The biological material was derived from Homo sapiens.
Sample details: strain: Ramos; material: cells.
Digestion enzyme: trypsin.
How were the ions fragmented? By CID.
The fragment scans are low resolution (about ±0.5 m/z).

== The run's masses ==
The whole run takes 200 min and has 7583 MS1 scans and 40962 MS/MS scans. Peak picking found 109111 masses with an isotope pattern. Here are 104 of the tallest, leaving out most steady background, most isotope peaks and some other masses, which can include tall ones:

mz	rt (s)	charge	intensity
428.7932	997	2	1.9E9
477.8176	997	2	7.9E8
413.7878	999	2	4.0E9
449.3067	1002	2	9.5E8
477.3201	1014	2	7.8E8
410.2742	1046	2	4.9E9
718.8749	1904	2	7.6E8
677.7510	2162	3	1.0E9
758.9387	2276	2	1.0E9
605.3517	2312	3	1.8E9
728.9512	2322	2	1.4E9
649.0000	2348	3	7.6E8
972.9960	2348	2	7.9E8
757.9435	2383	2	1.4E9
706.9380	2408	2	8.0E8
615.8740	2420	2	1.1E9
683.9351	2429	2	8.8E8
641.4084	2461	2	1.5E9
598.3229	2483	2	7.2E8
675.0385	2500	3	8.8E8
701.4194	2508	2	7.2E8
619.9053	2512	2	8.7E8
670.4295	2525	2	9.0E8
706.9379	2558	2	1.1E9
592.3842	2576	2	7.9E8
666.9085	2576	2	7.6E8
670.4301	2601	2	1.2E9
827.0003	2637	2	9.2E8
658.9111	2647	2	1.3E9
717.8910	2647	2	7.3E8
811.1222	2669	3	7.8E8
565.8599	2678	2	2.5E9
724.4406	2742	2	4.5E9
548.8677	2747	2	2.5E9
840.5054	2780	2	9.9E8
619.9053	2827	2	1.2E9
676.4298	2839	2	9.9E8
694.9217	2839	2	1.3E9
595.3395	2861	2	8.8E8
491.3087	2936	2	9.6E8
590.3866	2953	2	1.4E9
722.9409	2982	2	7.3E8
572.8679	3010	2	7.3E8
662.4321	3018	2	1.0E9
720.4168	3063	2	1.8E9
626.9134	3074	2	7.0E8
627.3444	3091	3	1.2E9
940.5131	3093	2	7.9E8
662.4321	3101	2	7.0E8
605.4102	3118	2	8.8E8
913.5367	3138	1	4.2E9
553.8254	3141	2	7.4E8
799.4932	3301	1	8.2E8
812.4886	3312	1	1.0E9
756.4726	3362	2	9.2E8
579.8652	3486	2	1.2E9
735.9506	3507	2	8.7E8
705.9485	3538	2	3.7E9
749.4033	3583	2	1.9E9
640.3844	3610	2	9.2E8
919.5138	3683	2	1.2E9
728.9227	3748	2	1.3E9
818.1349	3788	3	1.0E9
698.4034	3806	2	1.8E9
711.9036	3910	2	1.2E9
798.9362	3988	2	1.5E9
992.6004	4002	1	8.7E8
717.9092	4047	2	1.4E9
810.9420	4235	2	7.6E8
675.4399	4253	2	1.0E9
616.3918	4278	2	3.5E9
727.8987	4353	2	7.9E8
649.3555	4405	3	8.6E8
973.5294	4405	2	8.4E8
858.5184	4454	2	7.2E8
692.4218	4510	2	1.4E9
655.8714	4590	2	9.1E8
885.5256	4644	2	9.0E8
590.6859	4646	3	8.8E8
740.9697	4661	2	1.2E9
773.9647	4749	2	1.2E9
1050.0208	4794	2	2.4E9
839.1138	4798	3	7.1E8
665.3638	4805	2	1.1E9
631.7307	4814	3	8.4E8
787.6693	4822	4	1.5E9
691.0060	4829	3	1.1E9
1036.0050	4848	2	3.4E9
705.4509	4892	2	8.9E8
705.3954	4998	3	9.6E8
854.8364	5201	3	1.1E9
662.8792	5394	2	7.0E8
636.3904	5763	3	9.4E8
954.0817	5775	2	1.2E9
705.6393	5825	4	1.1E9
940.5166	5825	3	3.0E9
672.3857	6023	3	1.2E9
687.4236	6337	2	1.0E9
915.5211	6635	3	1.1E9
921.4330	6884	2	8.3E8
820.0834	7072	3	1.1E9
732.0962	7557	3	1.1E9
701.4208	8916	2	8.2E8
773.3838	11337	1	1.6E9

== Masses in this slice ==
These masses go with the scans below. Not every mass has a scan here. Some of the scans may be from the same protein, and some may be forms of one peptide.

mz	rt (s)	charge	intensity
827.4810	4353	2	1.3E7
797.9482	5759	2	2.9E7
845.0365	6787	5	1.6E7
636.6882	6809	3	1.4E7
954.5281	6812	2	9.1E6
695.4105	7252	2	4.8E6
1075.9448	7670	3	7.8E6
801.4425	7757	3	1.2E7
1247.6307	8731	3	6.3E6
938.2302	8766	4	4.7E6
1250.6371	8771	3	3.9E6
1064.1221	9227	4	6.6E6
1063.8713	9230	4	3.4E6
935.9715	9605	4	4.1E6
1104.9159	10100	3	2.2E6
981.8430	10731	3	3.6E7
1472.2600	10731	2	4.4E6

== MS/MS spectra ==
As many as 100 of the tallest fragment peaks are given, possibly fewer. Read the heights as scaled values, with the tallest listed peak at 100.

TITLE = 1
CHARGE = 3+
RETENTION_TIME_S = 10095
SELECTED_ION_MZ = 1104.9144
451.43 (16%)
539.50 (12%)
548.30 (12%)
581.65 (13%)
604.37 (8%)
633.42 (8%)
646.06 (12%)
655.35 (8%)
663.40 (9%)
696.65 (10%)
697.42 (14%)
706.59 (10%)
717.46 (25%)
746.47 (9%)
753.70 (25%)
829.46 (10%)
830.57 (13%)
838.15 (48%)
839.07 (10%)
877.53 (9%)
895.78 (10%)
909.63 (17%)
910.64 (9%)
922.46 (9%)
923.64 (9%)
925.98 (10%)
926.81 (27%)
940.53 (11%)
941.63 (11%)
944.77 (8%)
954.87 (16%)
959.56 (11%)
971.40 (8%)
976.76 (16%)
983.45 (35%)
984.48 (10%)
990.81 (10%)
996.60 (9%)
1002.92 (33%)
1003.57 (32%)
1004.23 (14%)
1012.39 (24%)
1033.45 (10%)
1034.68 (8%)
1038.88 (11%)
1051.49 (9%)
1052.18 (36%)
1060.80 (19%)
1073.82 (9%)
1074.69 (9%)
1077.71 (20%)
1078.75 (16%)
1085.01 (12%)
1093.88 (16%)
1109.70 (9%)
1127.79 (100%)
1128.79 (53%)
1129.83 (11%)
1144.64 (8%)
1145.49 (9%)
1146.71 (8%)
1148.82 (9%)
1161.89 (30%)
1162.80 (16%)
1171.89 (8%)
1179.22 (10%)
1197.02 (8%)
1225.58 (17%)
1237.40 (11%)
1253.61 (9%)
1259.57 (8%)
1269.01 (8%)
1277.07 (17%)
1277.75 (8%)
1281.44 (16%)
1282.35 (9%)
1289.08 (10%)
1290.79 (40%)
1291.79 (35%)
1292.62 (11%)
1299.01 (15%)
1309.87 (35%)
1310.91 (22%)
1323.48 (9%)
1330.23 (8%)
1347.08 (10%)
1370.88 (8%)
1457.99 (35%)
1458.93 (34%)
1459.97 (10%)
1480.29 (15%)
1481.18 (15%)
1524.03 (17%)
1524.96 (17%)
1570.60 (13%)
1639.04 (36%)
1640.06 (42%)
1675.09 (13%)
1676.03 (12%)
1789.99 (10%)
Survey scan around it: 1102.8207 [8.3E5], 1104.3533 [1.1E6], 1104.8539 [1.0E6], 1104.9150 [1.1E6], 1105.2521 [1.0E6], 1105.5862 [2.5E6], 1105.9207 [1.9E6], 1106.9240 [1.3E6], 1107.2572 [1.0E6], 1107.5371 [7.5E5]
Labelled peaks: 604.37 = y5, 717.46 = y6 +L, 830.57 = y7 +I, 1127.79 = y10 +PSL, 1290.79 = y11 +Y, 646.06 = y11²⁺, 1675.09 = y15, 838.15 = y15²⁺, 1789.99 = y16 +D, 895.78 = y16²⁺, 1002.92 = y18²⁺ +TL, 1052.18 = y19²⁺ +V, 633.42 = b3 +(tmtpro)-EAQ, 746.47 = b4 +L, 909.63 = b5 +Y, 996.60 = b6 +S, 1309.87 = b9 +VDV, 1524.03 = b11 +TL, 1639.04 = b12 +D, 976.76 = b15²⁺ +PDT, 1012.39 = b16²⁺ +A, 1093.88 = b17²⁺ +Y, 1299.01 = b21²⁺, 1077.71 = b7-H2O, 1109.70 = y20²⁺ or y10-H2O, 910.64 = b5 iso1, 1078.75 = b7-H2O iso1, 1128.79 = y10 iso1, 1291.79 = y11 iso1, 1310.91 = b9 iso1, 1524.96 = b11 iso1, 1640.06 = b12 iso1, 1676.03 = y15 iso1
Peptide call: (tmtpro)-EAQLYSVDVTLDPDTAYPSLILSDNLR
How sure: 99%
Competing matches: n/a

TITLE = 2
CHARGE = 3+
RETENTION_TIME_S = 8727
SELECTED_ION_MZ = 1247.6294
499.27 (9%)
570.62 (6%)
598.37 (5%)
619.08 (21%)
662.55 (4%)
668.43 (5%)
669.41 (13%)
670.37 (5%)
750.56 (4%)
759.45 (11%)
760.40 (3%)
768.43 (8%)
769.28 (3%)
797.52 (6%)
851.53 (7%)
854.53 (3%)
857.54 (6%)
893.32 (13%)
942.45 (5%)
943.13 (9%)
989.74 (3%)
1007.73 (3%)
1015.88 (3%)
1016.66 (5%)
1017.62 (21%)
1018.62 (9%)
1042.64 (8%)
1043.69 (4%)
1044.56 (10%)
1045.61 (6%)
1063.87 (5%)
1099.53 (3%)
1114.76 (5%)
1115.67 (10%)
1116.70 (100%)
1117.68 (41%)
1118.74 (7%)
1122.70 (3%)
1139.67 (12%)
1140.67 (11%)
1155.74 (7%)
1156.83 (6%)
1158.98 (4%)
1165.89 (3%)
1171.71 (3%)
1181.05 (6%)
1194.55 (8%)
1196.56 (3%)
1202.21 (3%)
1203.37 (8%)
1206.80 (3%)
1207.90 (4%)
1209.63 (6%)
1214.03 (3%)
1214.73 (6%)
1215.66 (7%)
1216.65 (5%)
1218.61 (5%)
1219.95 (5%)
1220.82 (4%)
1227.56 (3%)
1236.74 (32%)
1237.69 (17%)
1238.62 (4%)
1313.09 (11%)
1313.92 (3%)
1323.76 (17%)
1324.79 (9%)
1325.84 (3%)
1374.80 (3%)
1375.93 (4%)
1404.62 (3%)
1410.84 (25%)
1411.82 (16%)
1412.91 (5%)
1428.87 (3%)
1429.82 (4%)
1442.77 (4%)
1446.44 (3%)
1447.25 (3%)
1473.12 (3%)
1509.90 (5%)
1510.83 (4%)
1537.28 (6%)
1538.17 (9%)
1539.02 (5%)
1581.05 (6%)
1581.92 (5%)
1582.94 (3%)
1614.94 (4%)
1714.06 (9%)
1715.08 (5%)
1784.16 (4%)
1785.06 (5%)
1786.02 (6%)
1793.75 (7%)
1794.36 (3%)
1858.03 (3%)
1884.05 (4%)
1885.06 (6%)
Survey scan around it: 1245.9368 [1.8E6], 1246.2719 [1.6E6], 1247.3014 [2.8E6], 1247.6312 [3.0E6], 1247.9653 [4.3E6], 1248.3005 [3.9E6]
Labelled peaks: 1140.67 = y10, 1237.69 = y11 +P, 1858.03 = y17, 1313.09 = y25²⁺, 668.43 = b3 +(tmtpro)-SYI, 797.52 = b4 +E, 854.53 = b5 +G, 1017.62 = b6 +Y, 1116.70 = b7 +V, 1428.87 = b10 +PSQ, 1614.94 = b12 +AD, 1714.06 = b13 +V, 893.32 = b14²⁺ +A, 1884.05 = b15 +V, 1784.16 = b31²⁺, 1122.70 = y10-H2O, 1410.84 = b10-H2O, 1018.62 = b6 iso1, 1117.68 = b7 iso1, 1238.62 = y11 iso1, 1715.08 = b13 iso1
Peptide call: (tmtpro)-SYIEGYVPSQADVAVFEAVSSPPPADLC(triox)HALR
How sure: 80%
Competing matches: something unlisted, 20%

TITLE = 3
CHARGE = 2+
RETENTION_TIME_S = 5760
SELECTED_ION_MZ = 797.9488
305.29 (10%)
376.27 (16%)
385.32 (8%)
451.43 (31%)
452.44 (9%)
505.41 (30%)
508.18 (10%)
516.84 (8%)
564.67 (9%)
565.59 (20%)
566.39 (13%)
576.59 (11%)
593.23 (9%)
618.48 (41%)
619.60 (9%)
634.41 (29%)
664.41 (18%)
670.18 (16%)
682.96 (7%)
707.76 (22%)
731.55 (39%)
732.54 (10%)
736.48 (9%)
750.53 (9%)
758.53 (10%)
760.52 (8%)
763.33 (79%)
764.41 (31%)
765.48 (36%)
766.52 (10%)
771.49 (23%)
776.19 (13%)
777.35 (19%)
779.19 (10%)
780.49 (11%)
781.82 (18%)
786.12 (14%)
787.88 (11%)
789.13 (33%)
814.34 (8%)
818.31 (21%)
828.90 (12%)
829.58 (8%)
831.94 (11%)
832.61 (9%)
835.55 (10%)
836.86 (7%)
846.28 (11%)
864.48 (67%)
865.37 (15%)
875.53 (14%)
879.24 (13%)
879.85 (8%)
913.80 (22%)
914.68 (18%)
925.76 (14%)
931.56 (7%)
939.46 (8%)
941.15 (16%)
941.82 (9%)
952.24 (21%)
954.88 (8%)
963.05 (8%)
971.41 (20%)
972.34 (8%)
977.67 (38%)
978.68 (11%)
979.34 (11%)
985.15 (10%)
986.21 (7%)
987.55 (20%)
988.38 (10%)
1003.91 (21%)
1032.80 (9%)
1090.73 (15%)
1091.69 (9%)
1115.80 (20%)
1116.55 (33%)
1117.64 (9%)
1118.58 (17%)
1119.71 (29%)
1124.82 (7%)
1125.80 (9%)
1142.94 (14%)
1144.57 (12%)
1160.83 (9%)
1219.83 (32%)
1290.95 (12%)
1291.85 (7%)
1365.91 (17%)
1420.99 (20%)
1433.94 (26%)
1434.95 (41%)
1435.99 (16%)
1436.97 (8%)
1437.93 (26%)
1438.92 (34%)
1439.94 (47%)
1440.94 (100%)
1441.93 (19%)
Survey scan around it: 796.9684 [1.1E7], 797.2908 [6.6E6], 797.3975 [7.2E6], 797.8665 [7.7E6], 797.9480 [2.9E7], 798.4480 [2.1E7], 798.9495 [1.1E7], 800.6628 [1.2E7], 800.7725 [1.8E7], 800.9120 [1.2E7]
Labelled peaks: 664.41 = y5, 777.35 = y6 +L, 864.48 = y7 +S, 977.67 = y8 +L, 1090.73 = y9 +L, 1219.83 = y10 +E, 376.27 = b1 +(tmtpro)-A, 505.41 = b2 +E, 618.48 = b3 +L, 731.55 = b4 +L, 931.56 = b6 +SL, 1032.80 = b7 +T, 1160.83 = b8 +Q, 1291.85 = b9 +M, 1420.99 = b10 +E, 789.13 = precursor-H2O²⁺, 619.60 = b3 iso1, 732.54 = b4 iso1, 865.37 = y7 iso1, 978.68 = y8 iso1, 1091.69 = y9 iso1
Peptide call: (tmtpro)-AELLSLTQMER
How sure: 99%
Competing matches: n/a

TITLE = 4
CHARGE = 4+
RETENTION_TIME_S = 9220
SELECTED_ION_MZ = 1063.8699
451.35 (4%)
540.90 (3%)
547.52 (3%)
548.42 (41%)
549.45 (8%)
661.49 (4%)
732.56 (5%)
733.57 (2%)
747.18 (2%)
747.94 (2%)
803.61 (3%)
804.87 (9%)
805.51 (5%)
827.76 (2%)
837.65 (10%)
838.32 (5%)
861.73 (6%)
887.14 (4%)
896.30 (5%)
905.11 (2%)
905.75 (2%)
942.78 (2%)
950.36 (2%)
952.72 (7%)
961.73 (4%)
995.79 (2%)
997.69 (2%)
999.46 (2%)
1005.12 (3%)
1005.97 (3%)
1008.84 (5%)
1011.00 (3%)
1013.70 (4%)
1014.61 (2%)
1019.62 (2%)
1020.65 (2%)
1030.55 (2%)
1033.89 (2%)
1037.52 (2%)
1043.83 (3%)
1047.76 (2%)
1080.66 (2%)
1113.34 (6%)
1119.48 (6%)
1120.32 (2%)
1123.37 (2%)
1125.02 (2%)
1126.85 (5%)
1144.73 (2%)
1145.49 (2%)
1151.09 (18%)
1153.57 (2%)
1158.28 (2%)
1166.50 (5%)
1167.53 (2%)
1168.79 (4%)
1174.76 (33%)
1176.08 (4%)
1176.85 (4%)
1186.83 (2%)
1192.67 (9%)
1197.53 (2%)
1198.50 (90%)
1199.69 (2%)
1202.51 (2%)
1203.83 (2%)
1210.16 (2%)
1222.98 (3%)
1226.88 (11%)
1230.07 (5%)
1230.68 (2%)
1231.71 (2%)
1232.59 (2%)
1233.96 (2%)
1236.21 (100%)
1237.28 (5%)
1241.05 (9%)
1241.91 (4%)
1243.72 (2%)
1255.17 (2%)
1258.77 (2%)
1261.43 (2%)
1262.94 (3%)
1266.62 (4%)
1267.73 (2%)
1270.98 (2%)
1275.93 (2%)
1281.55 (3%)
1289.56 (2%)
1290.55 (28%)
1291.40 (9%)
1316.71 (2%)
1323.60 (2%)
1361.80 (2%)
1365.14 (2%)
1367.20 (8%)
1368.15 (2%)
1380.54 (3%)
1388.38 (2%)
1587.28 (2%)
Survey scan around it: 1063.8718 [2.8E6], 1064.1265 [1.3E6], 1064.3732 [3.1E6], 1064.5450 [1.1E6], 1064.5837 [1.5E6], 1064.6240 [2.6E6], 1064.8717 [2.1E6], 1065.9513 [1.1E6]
Labelled peaks: 451.35 = y1 +K(tmtpro), 548.42 = y2 +P, 661.49 = y3 +L, 732.56 = y4 +A, 803.61 = y5 +A, 837.65 = y10²⁺, 1222.98 = y17²⁺, 804.87 = b9²⁺, 1241.05 = b17²⁺, 1290.55 = b18²⁺ +V, 1151.09 = b23³⁺, 1174.76 = b24³⁺ +A, 1198.50 = b25³⁺ +A, 549.45 = y2 iso1, 733.57 = y4 iso1
Peptide call: (tmtpro)-DK(tmtpro)LDGNELDLSLSDLNEVPVK(tmtpro)ELAALPK(tmtpro)
How sure: 99%
Competing matches: n/a

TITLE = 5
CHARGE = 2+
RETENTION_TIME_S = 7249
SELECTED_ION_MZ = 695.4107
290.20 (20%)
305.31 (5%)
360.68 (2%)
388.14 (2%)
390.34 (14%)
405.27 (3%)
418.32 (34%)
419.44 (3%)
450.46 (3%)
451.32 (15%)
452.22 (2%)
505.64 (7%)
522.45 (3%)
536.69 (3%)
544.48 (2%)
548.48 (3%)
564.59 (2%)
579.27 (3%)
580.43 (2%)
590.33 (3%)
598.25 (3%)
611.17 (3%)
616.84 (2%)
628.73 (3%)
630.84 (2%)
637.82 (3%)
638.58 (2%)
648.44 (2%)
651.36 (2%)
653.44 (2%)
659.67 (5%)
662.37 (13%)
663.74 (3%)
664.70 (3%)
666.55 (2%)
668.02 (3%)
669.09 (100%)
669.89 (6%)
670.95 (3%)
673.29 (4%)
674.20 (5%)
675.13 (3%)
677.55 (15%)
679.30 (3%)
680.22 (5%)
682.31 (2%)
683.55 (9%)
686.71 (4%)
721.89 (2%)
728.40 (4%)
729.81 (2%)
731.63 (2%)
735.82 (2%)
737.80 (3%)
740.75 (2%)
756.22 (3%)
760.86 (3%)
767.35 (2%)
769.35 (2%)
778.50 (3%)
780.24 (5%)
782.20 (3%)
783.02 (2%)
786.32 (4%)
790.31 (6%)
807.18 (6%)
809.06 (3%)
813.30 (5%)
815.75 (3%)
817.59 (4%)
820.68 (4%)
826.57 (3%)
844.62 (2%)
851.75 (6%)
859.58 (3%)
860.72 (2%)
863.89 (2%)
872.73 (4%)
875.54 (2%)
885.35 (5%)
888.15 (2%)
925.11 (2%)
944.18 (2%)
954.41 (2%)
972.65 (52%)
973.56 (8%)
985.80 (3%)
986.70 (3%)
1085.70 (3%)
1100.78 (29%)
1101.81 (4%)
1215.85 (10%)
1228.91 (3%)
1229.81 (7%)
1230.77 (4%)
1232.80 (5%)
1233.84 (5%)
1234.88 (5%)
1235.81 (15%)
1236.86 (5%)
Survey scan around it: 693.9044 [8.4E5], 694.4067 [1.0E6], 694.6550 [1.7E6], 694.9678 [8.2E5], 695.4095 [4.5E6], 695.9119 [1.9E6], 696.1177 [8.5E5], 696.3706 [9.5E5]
Labelled peaks: 290.20 = y2 +DR, 405.27 = y3 +D, 728.40 = y6 +PII, 875.54 = y7 +F, 972.65 = y8 +P, 418.32 = b1 +(tmtpro)-L, 662.37 = b3 +PF, 872.73 = b5 +PI, 985.80 = b6 +I, 1100.78 = b7 +D, 1215.85 = b8 +D, 390.34 = a1, 419.44 = b1 iso1, 973.56 = y8 iso1, 1101.81 = b7 iso1
Peptide call: (tmtpro)-LPFPIIDDR
How sure: 80%
Competing matches: something unlisted, 20%

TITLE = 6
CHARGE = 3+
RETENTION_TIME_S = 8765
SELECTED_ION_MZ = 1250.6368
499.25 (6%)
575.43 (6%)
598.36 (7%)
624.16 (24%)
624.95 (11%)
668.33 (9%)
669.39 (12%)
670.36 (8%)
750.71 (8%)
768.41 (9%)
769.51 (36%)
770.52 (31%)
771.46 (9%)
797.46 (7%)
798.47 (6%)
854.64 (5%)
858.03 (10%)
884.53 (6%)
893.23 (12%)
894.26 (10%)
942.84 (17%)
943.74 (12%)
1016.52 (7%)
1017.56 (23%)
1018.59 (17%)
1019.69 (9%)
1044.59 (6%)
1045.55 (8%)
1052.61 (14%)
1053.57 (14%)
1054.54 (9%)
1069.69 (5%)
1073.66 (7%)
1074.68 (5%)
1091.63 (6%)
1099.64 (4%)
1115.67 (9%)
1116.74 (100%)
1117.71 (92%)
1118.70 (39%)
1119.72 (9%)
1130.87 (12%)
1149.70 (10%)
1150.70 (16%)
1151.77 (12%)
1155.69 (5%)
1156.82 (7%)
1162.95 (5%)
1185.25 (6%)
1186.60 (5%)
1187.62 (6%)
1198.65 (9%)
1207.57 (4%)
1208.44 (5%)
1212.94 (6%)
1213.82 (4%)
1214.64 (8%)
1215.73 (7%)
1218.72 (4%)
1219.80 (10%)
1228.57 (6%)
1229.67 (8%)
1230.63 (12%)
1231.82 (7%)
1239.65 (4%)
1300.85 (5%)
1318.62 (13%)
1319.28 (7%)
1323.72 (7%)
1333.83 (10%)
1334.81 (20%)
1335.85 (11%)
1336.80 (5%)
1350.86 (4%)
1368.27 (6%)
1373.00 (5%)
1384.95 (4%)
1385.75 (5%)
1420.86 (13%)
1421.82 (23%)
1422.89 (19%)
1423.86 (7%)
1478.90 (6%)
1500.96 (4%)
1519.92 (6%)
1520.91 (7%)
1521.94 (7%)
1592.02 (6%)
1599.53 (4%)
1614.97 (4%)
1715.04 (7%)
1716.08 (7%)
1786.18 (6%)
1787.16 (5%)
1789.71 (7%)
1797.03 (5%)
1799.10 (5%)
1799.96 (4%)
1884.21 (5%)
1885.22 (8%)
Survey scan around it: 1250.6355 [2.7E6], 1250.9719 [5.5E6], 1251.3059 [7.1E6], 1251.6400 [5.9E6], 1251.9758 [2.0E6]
Labelled peaks: 769.51 = y6, 884.53 = y7 +D, 1052.61 = y9 +PA, 1149.70 = y10 +P, 575.43 = y10²⁺, 624.16 = y11²⁺ +P, 1333.83 = y12 +S, 1420.86 = y13 +S, 1519.92 = y14 +V, 668.33 = b3 +(tmtpro)-SYI, 797.46 = b4 +E, 854.64 = b5 +G, 1017.56 = b6 +Y, 1300.85 = b9 +VPS, 750.71 = b11²⁺ +QA, 1614.97 = b12 +D, 893.23 = b14²⁺ +VA, 1229.67 = y11-NH3, 1018.59 = b6 iso1, 1520.91 = y14 iso1
Peptide call: (tmtpro)-SYIEGYVPSQADVAVFEAVSSPPPADLC(cam)HALR
How sure: 99%
Competing matches: n/a

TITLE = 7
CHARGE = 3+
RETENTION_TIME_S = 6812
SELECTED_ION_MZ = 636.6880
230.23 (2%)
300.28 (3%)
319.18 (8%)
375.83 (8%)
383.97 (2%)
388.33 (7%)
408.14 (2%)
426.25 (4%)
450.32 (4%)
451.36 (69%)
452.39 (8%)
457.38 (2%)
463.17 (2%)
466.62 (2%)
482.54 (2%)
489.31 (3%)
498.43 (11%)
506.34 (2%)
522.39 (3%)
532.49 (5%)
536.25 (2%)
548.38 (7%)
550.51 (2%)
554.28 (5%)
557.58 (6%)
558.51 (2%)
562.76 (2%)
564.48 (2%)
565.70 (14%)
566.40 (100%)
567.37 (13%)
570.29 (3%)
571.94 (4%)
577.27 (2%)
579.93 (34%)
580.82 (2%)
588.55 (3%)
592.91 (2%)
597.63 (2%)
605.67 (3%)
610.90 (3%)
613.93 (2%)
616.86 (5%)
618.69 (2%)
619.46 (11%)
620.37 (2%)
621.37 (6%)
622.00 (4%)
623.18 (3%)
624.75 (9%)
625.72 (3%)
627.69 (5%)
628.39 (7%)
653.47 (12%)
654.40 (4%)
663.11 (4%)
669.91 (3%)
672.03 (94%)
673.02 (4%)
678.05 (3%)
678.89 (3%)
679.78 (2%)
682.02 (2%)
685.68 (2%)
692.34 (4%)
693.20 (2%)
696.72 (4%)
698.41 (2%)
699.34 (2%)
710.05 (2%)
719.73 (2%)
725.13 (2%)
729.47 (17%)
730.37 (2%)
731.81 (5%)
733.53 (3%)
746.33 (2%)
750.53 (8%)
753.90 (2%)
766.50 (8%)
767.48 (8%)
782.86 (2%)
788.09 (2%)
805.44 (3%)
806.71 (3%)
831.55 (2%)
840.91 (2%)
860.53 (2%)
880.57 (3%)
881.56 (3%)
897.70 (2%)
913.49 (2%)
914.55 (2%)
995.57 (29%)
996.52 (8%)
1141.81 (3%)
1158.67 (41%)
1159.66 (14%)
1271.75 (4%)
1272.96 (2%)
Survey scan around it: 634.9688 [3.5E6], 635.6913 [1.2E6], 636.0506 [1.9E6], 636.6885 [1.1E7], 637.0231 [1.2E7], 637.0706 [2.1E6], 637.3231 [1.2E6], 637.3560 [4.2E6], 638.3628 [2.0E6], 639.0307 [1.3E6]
Labelled peaks: 451.36 = y1 +K(tmtpro), 566.40 = y2 +D, 750.53 = y4 +LA, 571.94 = y7²⁺ +NDY, 628.39 = y8²⁺ +L, 678.05 = y9²⁺ +V, 426.25 = b5, 554.28 = b6 +Q, 653.47 = b7 +V, 766.50 = b8 +L, 880.57 = b9 +N, 995.57 = b10 +D, 498.43 = b10²⁺, 1158.67 = b11 +Y, 579.93 = b11²⁺, 1271.75 = b12 +L, 672.03 = b13²⁺ +A, 729.47 = b14²⁺ +D, 548.38 = y2-H2O, 619.46 = y3-H2O or y8-H2O²⁺, 452.39 = y1 iso1, 567.37 = y2 iso1, 654.40 = b7 iso1, 996.52 = b10 iso1, 1159.66 = b11 iso1
Peptide call: SPAGLQVLNDYLADK(tmtpro)
How sure: 99%
Competing matches: n/a

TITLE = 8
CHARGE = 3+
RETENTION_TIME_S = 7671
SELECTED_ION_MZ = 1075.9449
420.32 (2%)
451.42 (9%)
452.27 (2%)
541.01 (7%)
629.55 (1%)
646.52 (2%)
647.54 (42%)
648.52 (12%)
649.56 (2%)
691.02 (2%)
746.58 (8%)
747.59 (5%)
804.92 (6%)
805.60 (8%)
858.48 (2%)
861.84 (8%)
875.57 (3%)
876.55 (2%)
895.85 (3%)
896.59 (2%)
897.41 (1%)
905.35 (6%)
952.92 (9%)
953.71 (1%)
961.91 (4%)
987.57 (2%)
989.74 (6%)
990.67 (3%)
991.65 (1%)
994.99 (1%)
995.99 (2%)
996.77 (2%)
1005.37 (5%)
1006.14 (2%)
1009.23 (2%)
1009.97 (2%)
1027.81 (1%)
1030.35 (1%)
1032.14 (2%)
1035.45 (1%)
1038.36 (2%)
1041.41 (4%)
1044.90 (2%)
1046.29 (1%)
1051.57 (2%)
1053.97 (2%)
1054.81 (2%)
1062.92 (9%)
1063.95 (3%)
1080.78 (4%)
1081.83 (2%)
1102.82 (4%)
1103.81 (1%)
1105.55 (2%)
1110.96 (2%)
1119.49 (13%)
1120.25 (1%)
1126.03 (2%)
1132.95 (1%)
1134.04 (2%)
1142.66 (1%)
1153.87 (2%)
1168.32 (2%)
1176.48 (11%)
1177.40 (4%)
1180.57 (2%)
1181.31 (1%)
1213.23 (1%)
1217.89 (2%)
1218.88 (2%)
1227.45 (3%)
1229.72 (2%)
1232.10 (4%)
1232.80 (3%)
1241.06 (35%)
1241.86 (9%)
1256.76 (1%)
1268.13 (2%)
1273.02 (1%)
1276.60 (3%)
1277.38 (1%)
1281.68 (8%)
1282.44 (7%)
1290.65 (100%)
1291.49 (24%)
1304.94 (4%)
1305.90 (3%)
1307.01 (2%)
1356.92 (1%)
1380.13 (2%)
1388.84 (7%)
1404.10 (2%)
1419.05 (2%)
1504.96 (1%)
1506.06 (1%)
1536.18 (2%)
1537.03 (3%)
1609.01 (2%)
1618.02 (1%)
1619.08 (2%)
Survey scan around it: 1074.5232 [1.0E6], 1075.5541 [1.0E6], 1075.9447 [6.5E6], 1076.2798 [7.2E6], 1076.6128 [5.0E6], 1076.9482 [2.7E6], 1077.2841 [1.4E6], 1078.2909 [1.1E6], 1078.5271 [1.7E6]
Compared with scan 4, this peptide measures about 1026.64 Da lighter. Shared peaks include scan 4's b17²⁺, b18²⁺ and y1.
Labelled peaks: 451.42 = y1 +K(tmtpro), 647.54 = y3 +PV, 746.58 = y4 +V, 875.57 = y5 +E, 989.74 = y6 +N, 1102.82 = y7 +L, 1217.89 = y8 +D, 1304.94 = y9 +S, 1080.78 = b4, 541.01 = b4²⁺, 691.02 = b7²⁺ +GNE, 905.35 = b11²⁺, 1005.37 = b13²⁺ +LS, 1062.92 = b14²⁺ +D, 1119.49 = b15²⁺ +L, 1176.48 = b16²⁺ +N, 1241.06 = b17²⁺ +E, 1290.65 = b18²⁺ +V, 952.92 = b12-H2O²⁺, 452.27 = y1 iso1, 648.52 = y3 iso1, 876.55 = y5 iso1, 990.67 = y6 iso1, 1081.83 = b4 iso1, 1103.81 = y7 iso1, 1305.90 = y9 iso1
Peptide call: (tmtpro)-DK(tmtpro)LDGNELDLSLSDLNEVPVK(tmtpro)
How sure: 99%
Competing matches: n/a

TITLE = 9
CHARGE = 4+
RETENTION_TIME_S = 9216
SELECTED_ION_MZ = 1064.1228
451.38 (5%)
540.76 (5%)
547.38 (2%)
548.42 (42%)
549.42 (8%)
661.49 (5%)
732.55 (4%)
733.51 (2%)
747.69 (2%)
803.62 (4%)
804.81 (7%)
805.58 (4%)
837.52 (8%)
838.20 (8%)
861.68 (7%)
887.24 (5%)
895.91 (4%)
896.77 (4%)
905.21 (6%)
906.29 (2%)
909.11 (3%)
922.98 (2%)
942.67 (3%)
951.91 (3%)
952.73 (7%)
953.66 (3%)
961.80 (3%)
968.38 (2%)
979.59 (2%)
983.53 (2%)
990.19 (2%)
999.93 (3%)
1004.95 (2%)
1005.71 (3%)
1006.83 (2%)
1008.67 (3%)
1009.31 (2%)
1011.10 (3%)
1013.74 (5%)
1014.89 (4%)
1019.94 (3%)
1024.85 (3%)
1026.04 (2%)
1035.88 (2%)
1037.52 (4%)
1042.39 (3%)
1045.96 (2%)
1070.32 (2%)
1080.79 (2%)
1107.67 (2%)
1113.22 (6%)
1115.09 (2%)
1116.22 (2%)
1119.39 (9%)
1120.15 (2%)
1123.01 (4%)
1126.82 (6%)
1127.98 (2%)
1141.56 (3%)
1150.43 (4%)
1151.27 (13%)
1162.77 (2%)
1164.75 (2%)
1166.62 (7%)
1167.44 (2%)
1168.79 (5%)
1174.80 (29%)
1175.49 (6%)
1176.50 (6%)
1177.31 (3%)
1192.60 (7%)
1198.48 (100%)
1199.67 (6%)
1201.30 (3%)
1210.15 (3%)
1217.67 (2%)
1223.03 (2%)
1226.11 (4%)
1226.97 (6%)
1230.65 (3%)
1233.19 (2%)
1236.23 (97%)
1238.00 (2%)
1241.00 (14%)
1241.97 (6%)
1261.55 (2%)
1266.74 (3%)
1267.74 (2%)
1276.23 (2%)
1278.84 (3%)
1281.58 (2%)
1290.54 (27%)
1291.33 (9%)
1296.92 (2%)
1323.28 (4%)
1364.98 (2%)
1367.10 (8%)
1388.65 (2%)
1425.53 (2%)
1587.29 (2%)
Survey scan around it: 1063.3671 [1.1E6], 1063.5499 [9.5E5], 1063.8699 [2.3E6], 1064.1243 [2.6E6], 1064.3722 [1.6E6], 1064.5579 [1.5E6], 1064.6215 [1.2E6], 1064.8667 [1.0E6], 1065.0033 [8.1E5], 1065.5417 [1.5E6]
Against scan 4, this peptide measures about 1.01 Da heavier. Shared peaks include that scan's b24³⁺, b25³⁺, y1, y2, y3, y4, y5 and y10²⁺.
Labelled peaks: 451.38 = y1 +K(tmtpro), 548.42 = y2 +P, 661.49 = y3 +L, 732.55 = y4 +A, 803.62 = y5 +A, 837.52 = y10²⁺, 1266.74 = y18²⁺, 1323.28 = y19²⁺ +L, 1080.79 = b4, 1119.39 = b15²⁺, 1241.00 = b17²⁺ +N(deam)E, 1290.54 = b18²⁺ +V, 1151.27 = b23³⁺, 1174.80 = b24³⁺ +A, 1198.48 = b25³⁺ +A, 1236.23 = b26³⁺ +L, 549.42 = y2 iso1, 733.51 = y4 iso1
Peptide call: (tmtpro)-DK(tmtpro)LDGNELDLSLSDLN(deam)EVPVK(tmtpro)ELAALPK(tmtpro)
How sure: 65%
Competing matches: (tmtpro)-DK(tmtpro)LDGNELDLSLSDLNEVPVK(tmtpro)ELAALPK(tmtpro) with an M+1 precursor, 25%; something unlisted, 10%
The 1 Da shift has two readings: isotope or deamidation.

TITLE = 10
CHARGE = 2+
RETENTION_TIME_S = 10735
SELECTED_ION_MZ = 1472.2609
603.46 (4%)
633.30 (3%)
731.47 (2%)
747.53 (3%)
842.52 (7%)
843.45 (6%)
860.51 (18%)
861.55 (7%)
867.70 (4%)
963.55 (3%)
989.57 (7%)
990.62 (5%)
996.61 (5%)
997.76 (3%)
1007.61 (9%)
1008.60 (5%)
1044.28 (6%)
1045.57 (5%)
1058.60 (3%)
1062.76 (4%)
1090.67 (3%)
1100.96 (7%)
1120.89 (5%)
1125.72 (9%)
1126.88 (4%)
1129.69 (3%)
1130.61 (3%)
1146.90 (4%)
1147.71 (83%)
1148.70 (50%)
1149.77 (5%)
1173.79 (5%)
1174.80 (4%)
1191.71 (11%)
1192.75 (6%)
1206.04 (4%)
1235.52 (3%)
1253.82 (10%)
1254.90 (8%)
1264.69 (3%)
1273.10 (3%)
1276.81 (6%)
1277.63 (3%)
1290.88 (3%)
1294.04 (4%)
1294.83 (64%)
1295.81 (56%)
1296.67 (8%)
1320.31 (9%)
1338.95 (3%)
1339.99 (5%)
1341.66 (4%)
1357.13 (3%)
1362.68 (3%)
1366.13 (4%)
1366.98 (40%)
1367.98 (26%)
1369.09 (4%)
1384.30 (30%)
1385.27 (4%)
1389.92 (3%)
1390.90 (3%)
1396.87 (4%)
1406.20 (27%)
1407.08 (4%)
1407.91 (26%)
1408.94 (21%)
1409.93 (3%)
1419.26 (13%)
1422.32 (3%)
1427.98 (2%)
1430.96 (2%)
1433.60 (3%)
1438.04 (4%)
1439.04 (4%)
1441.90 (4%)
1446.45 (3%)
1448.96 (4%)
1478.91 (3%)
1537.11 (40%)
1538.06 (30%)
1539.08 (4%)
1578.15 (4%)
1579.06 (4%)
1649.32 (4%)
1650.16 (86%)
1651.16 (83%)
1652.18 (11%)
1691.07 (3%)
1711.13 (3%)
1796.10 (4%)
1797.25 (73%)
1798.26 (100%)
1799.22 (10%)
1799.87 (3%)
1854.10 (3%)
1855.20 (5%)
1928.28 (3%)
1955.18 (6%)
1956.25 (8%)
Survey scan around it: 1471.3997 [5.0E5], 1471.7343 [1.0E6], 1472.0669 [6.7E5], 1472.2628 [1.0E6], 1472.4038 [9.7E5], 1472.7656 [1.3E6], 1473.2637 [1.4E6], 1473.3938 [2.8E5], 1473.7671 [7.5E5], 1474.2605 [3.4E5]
Labelled peaks: 1090.67 = y10, 1147.71 = y11 +G, 1294.83 = y12 +F, 1407.91 = y13 +L, 1478.91 = y14 +A, 1578.15 = y15 +V, 1691.07 = y16 +L, 867.70 = b5, 1125.72 = b7 +EE, 1253.82 = b8 +Q, 1366.98 = b9 +L, 1537.11 = b11 +VA, 1650.16 = b12 +L, 1797.25 = b13 +F, 1955.18 = b15 +GT, 1129.69 = y11-H2O, 1276.81 = y12-H2O, 1389.92 = y13-H2O, 1448.96 = b10-NH3, 1338.95 = a9, 1438.04 = a10, 1126.88 = b7 iso1, 1148.70 = y11 iso1, 1254.90 = b8 iso1, 1277.63 = y12-H2O iso1, 1295.81 = y12 iso1, 1367.98 = b9 iso1, 1408.94 = y13 iso1, 1538.06 = b11 iso1, 1579.06 = y15 iso1, 1651.16 = b12 iso1, 1798.26 = b13 iso1, 1956.25 = b15 iso1
Peptide call: (tmtpro)-NIATYEEQLVALFGTNMDIVEPTA
How sure: 99%
Competing matches: n/a

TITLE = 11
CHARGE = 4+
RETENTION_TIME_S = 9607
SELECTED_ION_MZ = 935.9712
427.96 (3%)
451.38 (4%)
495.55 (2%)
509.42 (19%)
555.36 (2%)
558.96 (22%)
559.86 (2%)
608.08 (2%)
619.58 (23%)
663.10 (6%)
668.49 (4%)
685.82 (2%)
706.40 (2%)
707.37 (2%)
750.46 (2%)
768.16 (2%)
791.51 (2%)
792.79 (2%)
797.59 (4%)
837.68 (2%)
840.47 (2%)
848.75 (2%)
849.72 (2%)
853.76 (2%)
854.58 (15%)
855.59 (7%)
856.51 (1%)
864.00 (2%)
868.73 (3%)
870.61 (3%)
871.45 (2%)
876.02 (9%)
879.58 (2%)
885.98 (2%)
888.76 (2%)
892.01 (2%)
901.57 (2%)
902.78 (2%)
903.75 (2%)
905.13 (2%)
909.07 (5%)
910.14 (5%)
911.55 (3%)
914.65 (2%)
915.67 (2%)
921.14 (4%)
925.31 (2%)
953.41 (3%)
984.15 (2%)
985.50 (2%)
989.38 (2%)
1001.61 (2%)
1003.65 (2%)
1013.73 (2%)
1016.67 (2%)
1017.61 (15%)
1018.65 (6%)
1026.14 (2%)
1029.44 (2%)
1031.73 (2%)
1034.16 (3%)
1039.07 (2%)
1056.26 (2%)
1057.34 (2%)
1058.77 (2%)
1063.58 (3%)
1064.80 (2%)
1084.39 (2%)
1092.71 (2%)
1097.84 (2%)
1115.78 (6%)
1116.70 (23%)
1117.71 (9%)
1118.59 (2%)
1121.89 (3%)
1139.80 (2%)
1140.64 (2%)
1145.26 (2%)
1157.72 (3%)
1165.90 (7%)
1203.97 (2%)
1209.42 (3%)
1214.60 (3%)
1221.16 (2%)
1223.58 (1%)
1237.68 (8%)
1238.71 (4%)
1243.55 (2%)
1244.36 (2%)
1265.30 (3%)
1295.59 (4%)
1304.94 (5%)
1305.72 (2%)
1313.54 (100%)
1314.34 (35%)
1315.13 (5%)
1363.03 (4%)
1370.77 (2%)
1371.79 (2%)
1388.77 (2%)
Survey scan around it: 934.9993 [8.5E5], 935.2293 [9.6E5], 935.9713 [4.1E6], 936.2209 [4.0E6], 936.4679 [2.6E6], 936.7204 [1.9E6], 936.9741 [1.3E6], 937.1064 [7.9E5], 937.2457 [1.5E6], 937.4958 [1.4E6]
Relative to scan 6, this peptide measures about 9.03 Da lighter. Shared peaks include that scan's b3, b4, b5 and b6. Shifted by that mass, divided by the ion's charge: that scan's y11²⁺ to 619.58.
Labelled peaks: 1237.68 = y11, 619.58 = y11²⁺, 791.51 = y15²⁺, 1313.54 = y25²⁺, 876.02 = y25³⁺, 668.49 = b3 +(tmtpro)-SYI, 797.59 = b4 +E, 854.58 = b5 +G, 1017.61 = b6 +Y, 509.42 = b6²⁺, 1116.70 = b7 +V, 558.96 = b7²⁺, 855.59 = b5 iso1, 1018.65 = b6 iso1, 1117.71 = b7 iso1, 1238.71 = y11 iso1
Peptide call: (tmtpro)-SYIEGYVPSQADVAVFEAVSSPPPADLC(triox)HALR
How sure: 75%
Competing matches: something unlisted, 25%

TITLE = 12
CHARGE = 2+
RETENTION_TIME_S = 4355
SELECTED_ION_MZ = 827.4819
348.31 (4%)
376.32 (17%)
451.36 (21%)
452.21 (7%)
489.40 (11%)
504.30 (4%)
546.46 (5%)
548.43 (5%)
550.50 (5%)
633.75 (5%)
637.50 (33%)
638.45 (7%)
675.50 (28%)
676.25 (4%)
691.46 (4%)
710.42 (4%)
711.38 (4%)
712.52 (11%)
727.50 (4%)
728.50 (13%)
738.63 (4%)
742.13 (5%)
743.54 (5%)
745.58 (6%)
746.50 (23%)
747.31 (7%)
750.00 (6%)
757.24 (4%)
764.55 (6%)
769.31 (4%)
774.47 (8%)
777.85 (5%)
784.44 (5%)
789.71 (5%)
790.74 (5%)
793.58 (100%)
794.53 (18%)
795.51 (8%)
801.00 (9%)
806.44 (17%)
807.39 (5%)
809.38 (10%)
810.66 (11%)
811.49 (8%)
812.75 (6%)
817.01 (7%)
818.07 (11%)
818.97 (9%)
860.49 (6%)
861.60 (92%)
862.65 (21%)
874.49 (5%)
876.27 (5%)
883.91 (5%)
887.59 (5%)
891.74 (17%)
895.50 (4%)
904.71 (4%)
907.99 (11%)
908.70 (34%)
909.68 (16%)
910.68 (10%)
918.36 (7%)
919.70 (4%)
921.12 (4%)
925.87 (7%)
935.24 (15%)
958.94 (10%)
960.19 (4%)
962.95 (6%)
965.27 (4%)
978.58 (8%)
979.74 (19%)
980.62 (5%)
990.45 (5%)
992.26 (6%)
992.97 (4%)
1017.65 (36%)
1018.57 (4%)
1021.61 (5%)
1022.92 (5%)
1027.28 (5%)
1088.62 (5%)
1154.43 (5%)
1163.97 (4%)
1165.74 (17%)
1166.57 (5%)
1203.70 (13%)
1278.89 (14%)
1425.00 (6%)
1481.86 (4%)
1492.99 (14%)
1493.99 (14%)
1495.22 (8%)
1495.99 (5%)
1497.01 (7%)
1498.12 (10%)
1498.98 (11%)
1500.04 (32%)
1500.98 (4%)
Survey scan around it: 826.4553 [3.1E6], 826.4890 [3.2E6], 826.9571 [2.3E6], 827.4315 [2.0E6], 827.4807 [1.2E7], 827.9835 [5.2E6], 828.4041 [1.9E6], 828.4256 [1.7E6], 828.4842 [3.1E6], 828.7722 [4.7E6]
Labelled peaks: 451.36 = y1 +K(tmtpro), 637.50 = y2 +W, 793.58 = y4 +GV, 908.70 = y5 +N(deam), 979.74 = y6 +A, 1165.74 = y8 +GE, 1278.89 = y9 +L, 376.32 = b1 +(tmtpro)-A, 489.40 = b2 +L, 546.46 = b3 +G, 675.50 = b4 +E, 746.50 = b5 +A, 861.60 = b6 +N(deam), 1017.65 = b8 +GV, 1203.70 = b9 +W, 728.50 = b5-H2O, 348.31 = a1, 452.21 = y1 iso1, 638.45 = y2 iso1, 747.31 = b5 iso1, 794.53 = y4 iso1, 862.65 = b6 iso1, 909.68 = y5 iso1, 980.62 = y6 iso1, 1018.57 = b8 iso1, 1166.57 = y8 iso1
Peptide call: (tmtpro)-ALGEAN(deam)GVWK(tmtpro)
How sure: 98%
Competing matches: n/a

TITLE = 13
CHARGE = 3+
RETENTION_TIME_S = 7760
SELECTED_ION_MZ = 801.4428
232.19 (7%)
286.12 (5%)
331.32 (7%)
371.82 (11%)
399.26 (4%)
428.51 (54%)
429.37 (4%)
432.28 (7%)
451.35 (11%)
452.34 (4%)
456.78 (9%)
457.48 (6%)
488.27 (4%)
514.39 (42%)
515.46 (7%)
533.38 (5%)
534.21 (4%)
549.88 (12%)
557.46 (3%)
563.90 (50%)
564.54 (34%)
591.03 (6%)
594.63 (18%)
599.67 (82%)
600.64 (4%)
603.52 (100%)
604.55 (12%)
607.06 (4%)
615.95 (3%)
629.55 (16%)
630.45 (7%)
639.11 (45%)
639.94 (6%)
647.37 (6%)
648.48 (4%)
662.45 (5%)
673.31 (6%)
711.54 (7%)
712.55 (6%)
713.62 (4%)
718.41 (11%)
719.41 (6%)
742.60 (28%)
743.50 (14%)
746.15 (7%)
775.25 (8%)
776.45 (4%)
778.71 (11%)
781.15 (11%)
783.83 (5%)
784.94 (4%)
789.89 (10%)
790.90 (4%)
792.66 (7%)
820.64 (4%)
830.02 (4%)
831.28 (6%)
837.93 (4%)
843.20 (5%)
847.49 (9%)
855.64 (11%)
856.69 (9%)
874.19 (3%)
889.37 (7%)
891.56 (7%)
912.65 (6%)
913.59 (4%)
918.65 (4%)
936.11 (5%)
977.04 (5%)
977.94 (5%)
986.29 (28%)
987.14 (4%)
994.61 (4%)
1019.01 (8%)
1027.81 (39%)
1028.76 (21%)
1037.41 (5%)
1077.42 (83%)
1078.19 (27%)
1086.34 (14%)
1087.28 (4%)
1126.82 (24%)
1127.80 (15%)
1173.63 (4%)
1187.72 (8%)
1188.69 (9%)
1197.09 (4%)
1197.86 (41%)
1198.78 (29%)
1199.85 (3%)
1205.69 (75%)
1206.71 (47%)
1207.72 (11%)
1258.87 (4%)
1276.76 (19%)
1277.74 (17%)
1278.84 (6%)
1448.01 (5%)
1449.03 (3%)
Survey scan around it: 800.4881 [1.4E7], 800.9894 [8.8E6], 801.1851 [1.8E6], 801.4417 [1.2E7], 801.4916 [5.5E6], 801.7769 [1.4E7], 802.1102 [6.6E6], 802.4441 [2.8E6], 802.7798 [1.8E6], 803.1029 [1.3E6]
Labelled peaks: 232.19 = y2 +GR, 331.32 = y3 +V, 533.38 = y5 +TT, 718.41 = y7 +AN, 847.49 = y8 +E, 994.61 = y9 +F, 1205.69 = y11 +PN, 603.52 = y11²⁺, 1276.76 = y12 +A, 639.11 = y12²⁺, 746.15 = y14²⁺ +DV, 831.28 = y16²⁺ +LG, 629.55 = b4, 742.60 = b5 +L, 371.82 = b5²⁺, 855.64 = b6 +L, 428.51 = b6²⁺, 912.65 = b7 +G, 514.39 = b8²⁺ +D, 1126.82 = b9 +V, 1197.86 = b10 +A, 599.67 = b10²⁺, 778.71 = b13²⁺ +PNF, 843.20 = b14²⁺ +E, 986.29 = b17²⁺ +ANT, 1086.34 = b19²⁺ +TV, 1187.72 = y11-H2O, 1188.69 = y11-NH3, 594.63 = y11-H2O²⁺, 1077.42 = b19-H2O²⁺, 1027.81 = b8 or b18-H2O²⁺, 719.41 = y7 iso1, 743.50 = b5 iso1, 913.59 = b7 iso1, 1127.80 = b9 iso1, 1198.78 = b10 iso1, 1206.71 = y11 iso1, 1277.74 = y12 iso1
Peptide call: (tmtpro)-PGGLLLGDVAPNFEANTTVGR
How sure: 99%
Competing matches: n/a

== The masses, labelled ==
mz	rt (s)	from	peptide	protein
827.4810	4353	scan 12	(tmtpro)-ALGEAN(deam)GVWK(tmtpro)	TMEM214
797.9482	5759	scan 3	(tmtpro)-AELLSLTQMER	TRIM27
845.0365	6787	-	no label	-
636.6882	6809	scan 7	SPAGLQVLNDYLADK(tmtpro)	EEF1B2
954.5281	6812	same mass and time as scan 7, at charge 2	SPAGLQVLNDYLADK(tmtpro)	EEF1B2
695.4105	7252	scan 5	(tmtpro)-LPFPIIDDR (uncertain)	PRDX6, if the peptide is right
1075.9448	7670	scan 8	(tmtpro)-DK(tmtpro)LDGNELDLSLSDLNEVPVK(tmtpro)	LRRC59
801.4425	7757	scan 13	(tmtpro)-PGGLLLGDVAPNFEANTTVGR	PRDX6
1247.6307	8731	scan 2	(tmtpro)-SYIEGYVPSQADVAVFEAVSSPPPADLC(triox)HALR (uncertain)	EEF1B2, if the peptide is right
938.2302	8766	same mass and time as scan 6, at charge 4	(tmtpro)-SYIEGYVPSQADVAVFEAVSSPPPADLC(cam)HALR	EEF1B2
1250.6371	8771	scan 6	(tmtpro)-SYIEGYVPSQADVAVFEAVSSPPPADLC(cam)HALR	EEF1B2
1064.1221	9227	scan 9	(tmtpro)-DK(tmtpro)LDGNELDLSLSDLN(deam)EVPVK(tmtpro)ELAALPK(tmtpro) (uncertain)	LRRC59
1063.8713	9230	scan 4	(tmtpro)-DK(tmtpro)LDGNELDLSLSDLNEVPVK(tmtpro)ELAALPK(tmtpro)	LRRC59
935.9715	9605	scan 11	(tmtpro)-SYIEGYVPSQADVAVFEAVSSPPPADLC(triox)HALR (uncertain)	EEF1B2, if the peptide is right
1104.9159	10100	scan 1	(tmtpro)-EAQLYSVDVTLDPDTAYPSLILSDNLR	TRIM27
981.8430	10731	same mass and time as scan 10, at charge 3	(tmtpro)-NIATYEEQLVALFGTNMDIVEPTA	PRKAR2B
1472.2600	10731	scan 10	(tmtpro)-NIATYEEQLVALFGTNMDIVEPTA	PRKAR2B

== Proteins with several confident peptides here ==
- Scans 1 and 3: 2 peptides of Zinc finger protein RFP (TRIM27, P14373). These scans cover residues 169-179 and 310-336 of its 513 residues.
- Scans 4, 8 and 9: 2 peptides of Leucine-rich repeat-containing protein 59 (LRRC59, Q96AG4). These scans cover residues 13-40 of its 307 residues.
- Scans 6 and 7: 2 peptides of Elongation factor 1-beta (EEF1B2, P24534). These scans cover residues 8-54 of its 225 residues. Scans 2 and 11 may belong here too.